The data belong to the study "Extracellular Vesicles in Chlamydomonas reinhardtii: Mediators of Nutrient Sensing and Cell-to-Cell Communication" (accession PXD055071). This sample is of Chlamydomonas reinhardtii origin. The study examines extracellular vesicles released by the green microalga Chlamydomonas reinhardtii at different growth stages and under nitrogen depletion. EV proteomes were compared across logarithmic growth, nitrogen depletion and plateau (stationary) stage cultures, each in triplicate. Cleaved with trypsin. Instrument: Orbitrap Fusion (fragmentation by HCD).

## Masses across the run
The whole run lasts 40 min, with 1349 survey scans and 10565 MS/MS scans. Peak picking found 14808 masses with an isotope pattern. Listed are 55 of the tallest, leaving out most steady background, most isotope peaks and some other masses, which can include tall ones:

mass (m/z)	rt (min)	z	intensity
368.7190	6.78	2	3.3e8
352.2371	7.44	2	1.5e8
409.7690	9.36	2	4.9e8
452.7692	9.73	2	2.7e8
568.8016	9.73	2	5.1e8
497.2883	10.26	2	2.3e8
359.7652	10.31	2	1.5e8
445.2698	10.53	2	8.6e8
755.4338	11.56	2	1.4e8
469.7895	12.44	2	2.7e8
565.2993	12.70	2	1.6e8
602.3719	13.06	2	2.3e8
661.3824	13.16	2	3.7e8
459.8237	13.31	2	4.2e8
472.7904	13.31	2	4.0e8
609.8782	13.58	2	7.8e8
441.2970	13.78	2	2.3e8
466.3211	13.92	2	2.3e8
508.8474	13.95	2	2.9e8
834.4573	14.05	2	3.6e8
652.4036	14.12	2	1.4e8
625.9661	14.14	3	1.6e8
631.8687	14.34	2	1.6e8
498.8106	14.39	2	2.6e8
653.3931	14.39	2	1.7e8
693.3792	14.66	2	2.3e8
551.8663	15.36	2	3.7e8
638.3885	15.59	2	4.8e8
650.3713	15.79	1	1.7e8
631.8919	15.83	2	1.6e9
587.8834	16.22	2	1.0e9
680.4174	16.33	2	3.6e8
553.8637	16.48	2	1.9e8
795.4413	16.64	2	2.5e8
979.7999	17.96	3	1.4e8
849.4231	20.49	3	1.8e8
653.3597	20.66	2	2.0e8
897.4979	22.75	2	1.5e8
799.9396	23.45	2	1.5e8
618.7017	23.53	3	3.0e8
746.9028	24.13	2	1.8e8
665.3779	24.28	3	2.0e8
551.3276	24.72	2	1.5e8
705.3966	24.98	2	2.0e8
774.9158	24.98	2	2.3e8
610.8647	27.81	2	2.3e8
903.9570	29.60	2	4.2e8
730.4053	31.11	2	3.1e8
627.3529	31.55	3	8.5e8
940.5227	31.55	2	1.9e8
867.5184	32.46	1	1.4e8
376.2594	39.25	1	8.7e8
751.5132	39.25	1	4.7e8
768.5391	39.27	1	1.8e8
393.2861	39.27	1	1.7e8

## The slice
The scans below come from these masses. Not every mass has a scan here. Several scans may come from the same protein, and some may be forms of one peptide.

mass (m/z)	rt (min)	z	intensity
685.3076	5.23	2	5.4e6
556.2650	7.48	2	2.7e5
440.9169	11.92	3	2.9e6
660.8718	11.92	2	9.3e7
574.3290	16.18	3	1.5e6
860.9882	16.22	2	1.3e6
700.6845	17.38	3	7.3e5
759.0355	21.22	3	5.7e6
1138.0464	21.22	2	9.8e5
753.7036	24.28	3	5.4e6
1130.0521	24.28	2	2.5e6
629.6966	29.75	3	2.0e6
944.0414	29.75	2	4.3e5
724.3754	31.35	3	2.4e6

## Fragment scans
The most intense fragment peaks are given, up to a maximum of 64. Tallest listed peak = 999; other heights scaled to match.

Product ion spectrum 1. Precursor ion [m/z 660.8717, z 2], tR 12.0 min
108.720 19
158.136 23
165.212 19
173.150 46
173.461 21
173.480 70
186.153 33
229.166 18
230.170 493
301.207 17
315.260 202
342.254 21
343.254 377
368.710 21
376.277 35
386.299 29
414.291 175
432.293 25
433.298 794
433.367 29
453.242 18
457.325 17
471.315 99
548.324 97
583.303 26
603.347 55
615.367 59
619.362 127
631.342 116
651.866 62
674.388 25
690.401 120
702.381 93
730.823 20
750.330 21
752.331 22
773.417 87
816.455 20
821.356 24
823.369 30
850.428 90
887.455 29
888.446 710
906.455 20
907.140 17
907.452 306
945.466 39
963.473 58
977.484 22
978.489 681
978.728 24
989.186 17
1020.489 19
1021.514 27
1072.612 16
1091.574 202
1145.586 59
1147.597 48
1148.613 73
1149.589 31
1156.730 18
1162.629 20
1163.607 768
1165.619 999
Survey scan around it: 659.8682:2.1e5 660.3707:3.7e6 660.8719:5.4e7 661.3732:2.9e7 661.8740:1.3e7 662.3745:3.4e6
Peptide candidates: {"(+229.16)-IAGC(+57.02)AADGK(+229.16)": 0.99}
Peak annotations:
| m/z | ion |
|---|---|
| 376.28 | y1 |
| 433.30 | y2 |
| 548.32 | y3 |
| 619.36 | y4 |
| 690.40 | y5 |
| 850.43 | y6 |
| 907.45 | y7 |
| 978.49 | y8 |
| 343.25 | b1 |
| 414.29 | b2 |
| 471.32 | b3 |
| 631.34 | b4 |
| 702.38 | b5 |
| 773.42 | b6 |
| 888.45 | b7 |
| 945.47 | b8 |
| 315.26 | a1 |
| 386.30 | a2 |
| 603.35 | a4 |
| 674.39 | a5 |
| 651.87 | parent-H2O++ |
| 230.17 | whole tag |

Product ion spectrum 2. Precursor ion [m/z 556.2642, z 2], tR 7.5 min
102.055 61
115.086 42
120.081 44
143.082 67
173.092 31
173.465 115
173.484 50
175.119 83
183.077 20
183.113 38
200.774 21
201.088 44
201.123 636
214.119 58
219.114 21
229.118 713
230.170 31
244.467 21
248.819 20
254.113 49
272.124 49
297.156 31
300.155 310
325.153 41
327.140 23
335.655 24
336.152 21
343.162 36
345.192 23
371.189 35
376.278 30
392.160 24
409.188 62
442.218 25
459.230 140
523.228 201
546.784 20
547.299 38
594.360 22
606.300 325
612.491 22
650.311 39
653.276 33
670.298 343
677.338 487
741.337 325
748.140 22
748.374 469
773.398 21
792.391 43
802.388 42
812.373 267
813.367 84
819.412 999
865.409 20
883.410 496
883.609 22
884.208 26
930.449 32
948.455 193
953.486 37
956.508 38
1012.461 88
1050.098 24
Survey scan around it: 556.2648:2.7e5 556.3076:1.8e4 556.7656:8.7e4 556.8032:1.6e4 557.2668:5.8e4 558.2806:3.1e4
Peptide candidates: {"VEAAAFNSM(+15.99)R": 0.99}
Peak annotations:
| m/z | ion |
|---|---|
| 175.12 | y1 |
| 409.19 | y3 |
| 523.23 | y4 |
| 670.30 | y5 |
| 335.66 | y5++ |
| 741.34 | y6 |
| 812.37 | y7 |
| 883.41 | y8 |
| 1012.46 | y9 |
| 229.12 | b2 |
| 300.16 | b3 |
| 371.19 | b4 |
| 392.16 | y3-NH3 |
| 459.23 | y4-CH4SO |
| 606.30 | y5-CH4SO |
| 653.28 | y5-NH3 |
| 327.14 | y5-NH3++ |
| 677.34 | y6-CH4SO |
| 748.37 | y7-CH4SO |
| 819.41 | y8-CH4SO |
| 865.41 | y8-H2O |
| 948.46 | y9-CH4SO |
| 201.12 | a2 |
| 115.09 | int. AA-CO |
| 143.08 | int. AA |
| 173.09 | int. EA-CO |
| 183.08 | int. EA-H2O |
| 201.09 | int. EA |
| 214.12 | int. AAA |
| 219.11 | int. AF |
| 254.11 | int. EAA-H2O |
| 272.12 | int. EAA |
| 343.16 | int. EAAA |
| 102.06 | imm(E) |
| 120.08 | imm(F) |

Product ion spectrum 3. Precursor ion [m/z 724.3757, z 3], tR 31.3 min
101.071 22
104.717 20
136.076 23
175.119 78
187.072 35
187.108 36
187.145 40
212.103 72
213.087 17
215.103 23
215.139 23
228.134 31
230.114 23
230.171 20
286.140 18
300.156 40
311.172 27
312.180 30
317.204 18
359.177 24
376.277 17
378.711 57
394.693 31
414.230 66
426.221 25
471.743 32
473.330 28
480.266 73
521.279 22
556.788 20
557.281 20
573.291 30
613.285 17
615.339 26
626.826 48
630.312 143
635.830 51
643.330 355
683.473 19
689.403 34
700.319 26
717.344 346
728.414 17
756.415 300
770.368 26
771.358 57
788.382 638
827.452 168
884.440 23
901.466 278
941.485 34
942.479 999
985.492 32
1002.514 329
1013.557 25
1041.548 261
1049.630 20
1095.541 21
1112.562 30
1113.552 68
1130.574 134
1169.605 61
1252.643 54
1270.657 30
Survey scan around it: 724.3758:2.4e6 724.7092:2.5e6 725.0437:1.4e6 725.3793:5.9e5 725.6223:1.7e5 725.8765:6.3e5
Peptide candidates: {"(+229.16)-SYYLADVQTIASGFNHR": 0.99}
Peak annotations:
| m/z | ion |
|---|---|
| 175.12 | y1 |
| 312.18 | y2 |
| 426.22 | y3 |
| 573.29 | y4 |
| 630.31 | y5 |
| 717.34 | y6 |
| 359.18 | y6++ |
| 788.38 | y7 |
| 394.69 | y7++ |
| 901.47 | y8 |
| 1002.51 | y9 |
| 1130.57 | y10 |
| 317.20 | b1 |
| 480.27 | b2 |
| 643.33 | b3 |
| 756.42 | b4 |
| 827.45 | b5 |
| 942.48 | b6 |
| 1041.55 | b7 |
| 1169.61 | b8 |
| 1270.66 | b9 |
| 613.29 | y5-NH3 |
| 700.32 | y6-NH3 |
| 770.37 | y7-H2O |
| 771.36 | y7-NH3 |
| 884.44 | y8-NH3 |
| 985.49 | y9-NH3 |
| 1112.56 | y10-H2O |
| 1113.55 | y10-NH3 |
| 556.79 | y10-H2O++ |
| 557.28 | y10-NH3++ |
| 1252.64 | b9-H2O |
| 615.34 | a3 |
| 1013.56 | a7 |
| 187.07 | int. AD |
| 187.11 | int. DV-CO |
| 187.15 | int. TI-CO |
| 212.10 | int. QT-H2O |
| 215.10 | int. DV |
| 215.14 | int. TI |
| 228.13 | int. VQ |
| 230.11 | int. QT |
| 286.14 | int. ADV |
| 300.16 | int. LAD |
| 101.07 | imm(Q) |
| 136.08 | imm(Y) |
| 230.17 | whole tag |

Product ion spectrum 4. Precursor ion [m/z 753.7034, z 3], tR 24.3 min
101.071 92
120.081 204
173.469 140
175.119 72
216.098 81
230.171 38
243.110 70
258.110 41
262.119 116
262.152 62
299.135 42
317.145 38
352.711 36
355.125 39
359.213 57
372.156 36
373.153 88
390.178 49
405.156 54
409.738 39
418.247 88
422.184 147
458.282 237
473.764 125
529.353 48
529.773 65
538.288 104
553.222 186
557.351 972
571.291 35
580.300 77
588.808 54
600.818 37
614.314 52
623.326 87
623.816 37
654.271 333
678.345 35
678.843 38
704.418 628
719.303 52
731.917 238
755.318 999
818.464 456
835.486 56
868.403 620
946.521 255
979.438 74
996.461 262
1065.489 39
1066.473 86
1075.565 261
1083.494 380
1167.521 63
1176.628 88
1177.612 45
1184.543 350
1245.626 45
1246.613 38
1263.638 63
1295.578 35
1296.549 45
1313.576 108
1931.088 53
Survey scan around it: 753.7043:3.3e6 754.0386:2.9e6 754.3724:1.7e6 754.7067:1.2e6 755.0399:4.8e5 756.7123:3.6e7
Peptide candidates: {"(+229.16)-EVVFNQETSQLTTMC(+57.02)SR": 0.99}
Peak annotations:
| m/z | ion |
|---|---|
| 175.12 | y1 |
| 262.15 | y2 |
| 422.18 | y3 |
| 553.22 | y4 |
| 654.27 | y5 |
| 755.32 | y6 |
| 868.40 | y7 |
| 996.46 | y8 |
| 1083.49 | y9 |
| 1184.54 | y10 |
| 1313.58 | y11 |
| 359.21 | b1 |
| 458.28 | b2 |
| 557.35 | b3 |
| 704.42 | b4 |
| 818.46 | b5 |
| 946.52 | b6 |
| 1075.57 | b7 |
| 1263.64 | b9 |
| 405.16 | y3-NH3 |
| 979.44 | y8-NH3 |
| 1065.49 | y9-H2O |
| 1066.47 | y9-NH3 |
| 1167.52 | y10-NH3 |
| 1295.58 | y11-H2O |
| 1296.55 | y11-NH3 |
| 1245.63 | b9-H2O |
| 1246.61 | b9-NH3 |
| 529.35 | a3 |
| 216.10 | int. SQ |
| 243.11 | int. NQ |
| 258.11 | int. QE |
| 262.12 | int. FN |
| 299.14 | int. TSQ-H2O |
| 317.15 | int. TSQ |
| 390.18 | int. FNQ |
| 101.07 | imm(Q) |
| 120.08 | imm(F) |
| 230.17 | whole tag |

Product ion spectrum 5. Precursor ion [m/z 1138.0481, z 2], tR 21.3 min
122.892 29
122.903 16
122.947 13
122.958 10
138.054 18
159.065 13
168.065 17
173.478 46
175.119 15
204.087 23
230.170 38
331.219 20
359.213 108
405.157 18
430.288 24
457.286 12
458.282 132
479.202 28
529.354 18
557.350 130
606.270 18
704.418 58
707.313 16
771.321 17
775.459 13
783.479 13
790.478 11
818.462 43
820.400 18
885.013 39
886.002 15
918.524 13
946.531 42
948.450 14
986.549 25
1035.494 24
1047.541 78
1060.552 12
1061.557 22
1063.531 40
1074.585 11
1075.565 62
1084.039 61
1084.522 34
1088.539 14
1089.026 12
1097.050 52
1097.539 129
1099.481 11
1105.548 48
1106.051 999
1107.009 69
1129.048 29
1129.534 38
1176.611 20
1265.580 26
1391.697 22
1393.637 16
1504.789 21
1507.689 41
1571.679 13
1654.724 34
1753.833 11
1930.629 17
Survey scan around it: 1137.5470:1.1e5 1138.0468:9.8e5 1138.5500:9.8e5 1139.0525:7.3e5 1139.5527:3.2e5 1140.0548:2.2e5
Relative to scan 4, the neutral mass is about 15.99 Da heavier. Shared peaks include that scan's b1, b2, b3, b4, b5, b7 and y1. Moved by the same mass: scan 4's y9 to 1099.48.
Peptide candidates: {"(+229.16)-EVVFNQETSQLTTM(+15.99)C(+57.02)SR": 0.99}
Peak annotations:
| m/z | ion |
|---|---|
| 175.12 | y1 |
| 1099.48 | y9 |
| 1571.68 | y13 |
| 359.21 | b1 |
| 458.28 | b2 |
| 557.35 | b3 |
| 704.42 | b4 |
| 818.46 | b5 |
| 1075.57 | b7 |
| 1176.61 | b8 |
| 1391.70 | b10 |
| 1504.79 | b11 |
| 405.16 | y3-NH3 |
| 606.27 | y5-CH4SO |
| 707.31 | y6-CH4SO |
| 820.40 | y7-CH4SO |
| 1035.49 | y9-CH4SO |
| 1265.58 | y11-CH4SO |
| 1393.64 | y12-CH4SO |
| 1507.69 | y13-CH4SO |
| 331.22 | a1 |
| 430.29 | a2 |
| 529.35 | a3 |
| 1106.05 | parent-CH4SO++ |
| 1129.05 | parent-H2O++ |
| 1129.53 | parent-NH3++ |
| 230.17 | whole tag |

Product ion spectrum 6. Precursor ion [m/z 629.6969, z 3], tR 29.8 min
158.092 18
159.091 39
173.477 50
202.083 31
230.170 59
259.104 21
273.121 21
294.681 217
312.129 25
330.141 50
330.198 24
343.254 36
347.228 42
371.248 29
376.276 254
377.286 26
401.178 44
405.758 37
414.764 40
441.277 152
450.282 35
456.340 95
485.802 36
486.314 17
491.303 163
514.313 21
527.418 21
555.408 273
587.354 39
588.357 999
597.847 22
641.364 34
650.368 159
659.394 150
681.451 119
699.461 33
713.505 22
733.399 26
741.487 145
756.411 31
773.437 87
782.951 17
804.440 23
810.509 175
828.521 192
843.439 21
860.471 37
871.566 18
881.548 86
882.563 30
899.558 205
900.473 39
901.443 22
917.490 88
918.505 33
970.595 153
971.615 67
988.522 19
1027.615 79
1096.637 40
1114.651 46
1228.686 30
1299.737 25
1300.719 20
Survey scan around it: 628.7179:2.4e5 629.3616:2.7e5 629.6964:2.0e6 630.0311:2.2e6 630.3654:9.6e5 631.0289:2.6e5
Peptide candidates: {"(+229.16)-LLVWSAAGSNAPDK(+229.16)": 0.99}
Peak annotations:
| m/z | ion |
|---|---|
| 376.28 | y1 |
| 491.30 | y2 |
| 588.36 | y3 |
| 294.68 | y3++ |
| 659.39 | y4 |
| 330.20 | y4++ |
| 773.44 | y5 |
| 860.47 | y6 |
| 917.49 | y7 |
| 988.52 | y8 |
| 343.25 | b1 |
| 456.34 | b2 |
| 555.41 | b3 |
| 741.49 | b4 |
| 828.52 | b5 |
| 899.56 | b6 |
| 970.60 | b7 |
| 1027.62 | b8 |
| 1114.65 | b9 |
| 1228.69 | b10 |
| 1299.74 | b11 |
| 756.41 | y5-NH3 |
| 843.44 | y6-NH3 |
| 810.51 | b5-H2O |
| 881.55 | b6-H2O |
| 1096.64 | b9-H2O |
| 527.42 | a3 |
| 871.57 | a6 |
| 202.08 | int. SN |
| 259.10 | int. GSN |
| 273.12 | int. SNA |
| 330.14 | int. AGSN |
| 159.09 | imm(W) |
| 230.17 | whole tag |

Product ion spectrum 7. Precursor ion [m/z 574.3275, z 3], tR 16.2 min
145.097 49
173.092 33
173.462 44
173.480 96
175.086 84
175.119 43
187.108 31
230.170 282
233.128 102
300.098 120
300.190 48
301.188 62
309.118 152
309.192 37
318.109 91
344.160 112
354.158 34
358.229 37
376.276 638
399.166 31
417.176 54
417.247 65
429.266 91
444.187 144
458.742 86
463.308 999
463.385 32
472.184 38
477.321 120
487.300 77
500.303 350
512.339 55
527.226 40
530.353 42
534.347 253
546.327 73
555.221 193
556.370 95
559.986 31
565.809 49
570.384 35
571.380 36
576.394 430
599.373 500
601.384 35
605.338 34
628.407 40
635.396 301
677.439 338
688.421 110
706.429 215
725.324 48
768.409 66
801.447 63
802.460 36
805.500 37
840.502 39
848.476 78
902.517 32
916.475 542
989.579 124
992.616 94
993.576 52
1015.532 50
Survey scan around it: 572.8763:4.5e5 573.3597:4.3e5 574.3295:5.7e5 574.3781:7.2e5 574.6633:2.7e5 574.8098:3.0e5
Peptide candidates: {"(+229.16)-QAAVW(+15.99)DVATASK(+229.16)": 0.90}
Peak annotations:
| m/z | ion |
|---|---|
| 376.28 | y1 |
| 463.31 | y2 |
| 534.35 | y3 |
| 635.40 | y4 |
| 706.43 | y5 |
| 805.50 | y6 |
| 358.23 | b1 |
| 429.27 | b2 |
| 500.30 | b3 |
| 599.37 | b4 |
| 801.45 | b5 |
| 916.48 | b6 |
| 309.19 | y4-H2O++ |
| 688.42 | y5-H2O |
| 902.52 | y7-H2O |
| 571.38 | a4 |
| 145.10 | int. AT-CO |
| 173.09 | int. AT |
| 318.11 | int. W(+15.99)D |
| 417.18 | int. VW(+15.99)D |
| 230.17 | whole tag |

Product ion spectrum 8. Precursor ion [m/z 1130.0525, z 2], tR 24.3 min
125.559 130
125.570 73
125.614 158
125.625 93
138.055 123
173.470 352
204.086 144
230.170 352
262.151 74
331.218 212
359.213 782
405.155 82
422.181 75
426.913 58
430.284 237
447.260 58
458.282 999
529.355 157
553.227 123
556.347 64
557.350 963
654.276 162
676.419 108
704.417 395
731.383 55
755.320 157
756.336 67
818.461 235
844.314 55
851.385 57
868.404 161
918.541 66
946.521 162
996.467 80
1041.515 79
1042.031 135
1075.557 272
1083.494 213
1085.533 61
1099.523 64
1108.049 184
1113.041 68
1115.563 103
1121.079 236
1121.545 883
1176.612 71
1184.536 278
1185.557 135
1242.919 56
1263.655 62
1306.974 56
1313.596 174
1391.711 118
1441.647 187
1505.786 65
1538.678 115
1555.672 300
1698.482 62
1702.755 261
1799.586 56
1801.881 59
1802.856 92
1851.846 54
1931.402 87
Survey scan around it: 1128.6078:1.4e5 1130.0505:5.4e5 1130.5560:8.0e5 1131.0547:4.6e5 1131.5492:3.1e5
Same neutral mass as scan 4, at another charge and at about the same time. Shared peaks include that scan's y4, y5, y6, y7, y8, y9, y10 and y11.
Peptide candidates: {"(+229.16)-EVVFNQETSQLTTMC(+57.02)SR": 0.99}
Peak annotations:
| m/z | ion |
|---|---|
| 262.15 | y2 |
| 422.18 | y3 |
| 553.23 | y4 |
| 654.28 | y5 |
| 755.32 | y6 |
| 868.40 | y7 |
| 996.47 | y8 |
| 1083.49 | y9 |
| 1184.54 | y10 |
| 1313.60 | y11 |
| 1441.65 | y12 |
| 1555.67 | y13 |
| 1702.76 | y14 |
| 359.21 | b1 |
| 458.28 | b2 |
| 557.35 | b3 |
| 704.42 | b4 |
| 818.46 | b5 |
| 946.52 | b6 |
| 1075.56 | b7 |
| 1176.61 | b8 |
| 1263.66 | b9 |
| 1391.71 | b10 |
| 405.16 | y3-NH3 |
| 851.39 | y7-NH3 |
| 1538.68 | y13-NH3 |
| 331.22 | a1 |
| 430.28 | a2 |
| 529.36 | a3 |
| 1121.55 | parent-NH3++ |
| 230.17 | whole tag |

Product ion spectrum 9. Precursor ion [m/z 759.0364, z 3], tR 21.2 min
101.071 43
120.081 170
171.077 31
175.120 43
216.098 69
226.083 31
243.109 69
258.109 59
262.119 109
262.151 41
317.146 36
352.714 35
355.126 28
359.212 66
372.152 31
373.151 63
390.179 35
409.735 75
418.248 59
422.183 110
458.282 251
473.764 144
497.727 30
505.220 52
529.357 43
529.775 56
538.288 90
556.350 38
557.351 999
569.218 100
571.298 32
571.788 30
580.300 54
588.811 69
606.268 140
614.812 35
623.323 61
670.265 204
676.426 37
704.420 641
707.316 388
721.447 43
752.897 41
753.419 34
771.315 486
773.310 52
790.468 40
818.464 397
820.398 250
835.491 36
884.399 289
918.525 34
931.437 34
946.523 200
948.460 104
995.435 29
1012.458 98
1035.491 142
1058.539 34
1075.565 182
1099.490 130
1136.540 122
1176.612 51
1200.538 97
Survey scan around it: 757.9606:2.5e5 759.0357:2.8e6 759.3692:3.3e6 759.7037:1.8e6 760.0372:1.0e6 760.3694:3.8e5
Same neutral mass as scan 5, at another charge and at about the same time. The peaks in common include scan 5's b2, b3, b4, b5, b7, b8, y1 and y9.
Peptide candidates: {"(+229.16)-EVVFNQETSQLTTM(+15.99)C(+57.02)SR": 0.99}
Peak annotations:
| m/z | ion |
|---|---|
| 175.12 | y1 |
| 262.15 | y2 |
| 422.18 | y3 |
| 569.22 | y4 |
| 670.27 | y5 |
| 771.32 | y6 |
| 884.40 | y7 |
| 1012.46 | y8 |
| 1099.49 | y9 |
| 1200.54 | y10 |
| 359.21 | b1 |
| 458.28 | b2 |
| 557.35 | b3 |
| 704.42 | b4 |
| 818.46 | b5 |
| 946.52 | b6 |
| 1075.57 | b7 |
| 1176.61 | b8 |
| 505.22 | y4-CH4SO |
| 606.27 | y5-CH4SO |
| 707.32 | y6-CH4SO |
| 820.40 | y7-CH4SO |
| 948.46 | y8-CH4SO |
| 995.44 | y8-NH3 |
| 497.73 | y8-H2O++ |
| 1035.49 | y9-CH4SO |
| 1136.54 | y10-CH4SO |
| 1058.54 | b7-NH3 |
| 529.36 | a3 |
| 676.43 | a4 |
| 790.47 | a5 |
| 918.53 | a6 |
| 216.10 | int. SQ |
| 243.11 | int. NQ |
| 258.11 | int. QE |
| 262.12 | int. FN |
| 317.15 | int. TSQ |
| 372.15 | int. NQE |
| 390.18 | int. FNQ |
| 101.07 | imm(Q) |
| 120.08 | imm(F) |

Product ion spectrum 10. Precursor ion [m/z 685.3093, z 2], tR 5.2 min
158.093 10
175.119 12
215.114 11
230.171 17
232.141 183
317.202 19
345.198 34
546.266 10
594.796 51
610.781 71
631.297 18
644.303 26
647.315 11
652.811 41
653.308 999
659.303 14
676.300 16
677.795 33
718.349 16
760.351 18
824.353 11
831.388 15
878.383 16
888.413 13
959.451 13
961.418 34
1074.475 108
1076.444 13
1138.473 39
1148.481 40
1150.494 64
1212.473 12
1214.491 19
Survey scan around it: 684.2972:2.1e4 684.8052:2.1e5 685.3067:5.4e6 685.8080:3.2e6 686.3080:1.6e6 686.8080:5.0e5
Peptide candidates: {"(+229.16)-DM(+15.99)C(+57.02)ATAGADGR": 0.99}
Peak annotations:
| m/z | ion |
|---|---|
| 175.12 | y1 |
| 232.14 | y2 |
| 546.27 | y6 |
| 647.32 | y7 |
| 718.35 | y8 |
| 878.38 | y9 |
| 345.20 | b1 |
| 824.35 | b5 |
| 1138.47 | b9 |
| 158.09 | y1-NH3 |
| 215.11 | y2-NH3 |
| 961.42 | y10-CH4SO |
| 659.30 | b4-CH4SO |
| 760.35 | b5-CH4SO |
| 831.39 | b6-CH4SO |
| 888.41 | b7-CH4SO |
| 959.45 | b8-CH4SO |
| 1074.48 | b9-CH4SO |
| 317.20 | a1 |
| 653.31 | parent-CH4SO++ |
| 676.30 | parent-H2O++ |
| 230.17 | whole tag |

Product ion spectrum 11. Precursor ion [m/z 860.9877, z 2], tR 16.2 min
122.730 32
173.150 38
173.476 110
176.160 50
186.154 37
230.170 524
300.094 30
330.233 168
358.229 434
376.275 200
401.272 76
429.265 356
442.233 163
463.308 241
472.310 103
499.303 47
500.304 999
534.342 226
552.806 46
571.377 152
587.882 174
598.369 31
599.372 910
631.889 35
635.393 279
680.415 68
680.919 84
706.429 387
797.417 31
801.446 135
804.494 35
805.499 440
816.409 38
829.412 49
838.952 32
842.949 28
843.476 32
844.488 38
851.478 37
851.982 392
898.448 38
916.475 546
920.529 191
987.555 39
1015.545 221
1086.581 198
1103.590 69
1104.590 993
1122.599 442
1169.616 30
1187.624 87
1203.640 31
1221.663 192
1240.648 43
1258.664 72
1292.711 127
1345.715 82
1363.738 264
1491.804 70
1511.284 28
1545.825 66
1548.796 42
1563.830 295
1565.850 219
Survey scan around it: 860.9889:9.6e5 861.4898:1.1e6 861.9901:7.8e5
Same neutral mass as scan 7, at another charge and at about the same time. Recurring here: that scan's b5, b6, y1, y2, y3, y4, y5 and y6.
Peptide candidates: {"(+229.16)-QAAVW(+15.99)DVATASK(+229.16)": 0.90}
Peak annotations:
| m/z | ion |
|---|---|
| 376.28 | y1 |
| 463.31 | y2 |
| 534.34 | y3 |
| 635.39 | y4 |
| 706.43 | y5 |
| 805.50 | y6 |
| 920.53 | y7 |
| 1122.60 | y8 |
| 1221.66 | y9 |
| 1292.71 | y10 |
| 1363.74 | y11 |
| 358.23 | b1 |
| 429.27 | b2 |
| 500.30 | b3 |
| 599.37 | b4 |
| 801.45 | b5 |
| 916.48 | b6 |
| 1015.55 | b7 |
| 1086.58 | b8 |
| 1187.62 | b9 |
| 1258.66 | b10 |
| 1104.59 | y8-H2O |
| 1169.62 | b9-H2O |
| 1240.65 | b10-H2O |
| 330.23 | a1 |
| 401.27 | a2 |
| 472.31 | a3 |
| 571.38 | a4 |
| 851.98 | parent-H2O++ |
| 230.17 | whole tag |

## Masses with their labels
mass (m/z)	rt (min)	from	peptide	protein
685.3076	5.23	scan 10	(+229.16)-DM(+15.99)C(+57.02)ATAGADGR	Ion transport domain-containing protein (A0A2K3DA34)
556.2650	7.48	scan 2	VEAAAFNSM(+15.99)R	Ion transport domain-containing protein (A0A2K3DA34)
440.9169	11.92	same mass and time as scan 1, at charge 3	(+229.16)-IAGC(+57.02)AADGK(+229.16)	Ion transport domain-containing protein (A0A2K3DA34)
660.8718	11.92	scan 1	(+229.16)-IAGC(+57.02)AADGK(+229.16)	Ion transport domain-containing protein (A0A2K3DA34)
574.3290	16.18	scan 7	(+229.16)-QAAVW(+15.99)DVATASK(+229.16)	Ion transport domain-containing protein (A0A2K3DA34)
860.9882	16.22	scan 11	(+229.16)-QAAVW(+15.99)DVATASK(+229.16)	Ion transport domain-containing protein (A0A2K3DA34)
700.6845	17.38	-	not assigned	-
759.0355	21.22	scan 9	(+229.16)-EVVFNQETSQLTTM(+15.99)C(+57.02)SR	Ion transport domain-containing protein (A0A2K3DA34)
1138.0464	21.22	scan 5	(+229.16)-EVVFNQETSQLTTM(+15.99)C(+57.02)SR	Ion transport domain-containing protein (A0A2K3DA34)
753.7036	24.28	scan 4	(+229.16)-EVVFNQETSQLTTMC(+57.02)SR	Ion transport domain-containing protein (A0A2K3DA34)
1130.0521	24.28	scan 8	(+229.16)-EVVFNQETSQLTTMC(+57.02)SR	Ion transport domain-containing protein (A0A2K3DA34)
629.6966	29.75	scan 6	(+229.16)-LLVWSAAGSNAPDK(+229.16)	Ion transport domain-containing protein (A0A2K3DA34)
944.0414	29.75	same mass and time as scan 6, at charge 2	(+229.16)-LLVWSAAGSNAPDK(+229.16)	Ion transport domain-containing protein (A0A2K3DA34)
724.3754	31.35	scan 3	(+229.16)-SYYLADVQTIASGFNHR	Ion transport domain-containing protein (A0A2K3DA34)

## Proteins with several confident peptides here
- Scans 1, 2, 3, 4, 5, 6, 7, 8, 9, 10 and 11: 7 peptides of Ion transport domain-containing protein (CHLRE_10g434600v5, A0A2K3DA34). These scans cover residues 444-464, 498-506, 616-644, 698-714 and 716-729 of its 1857 residues.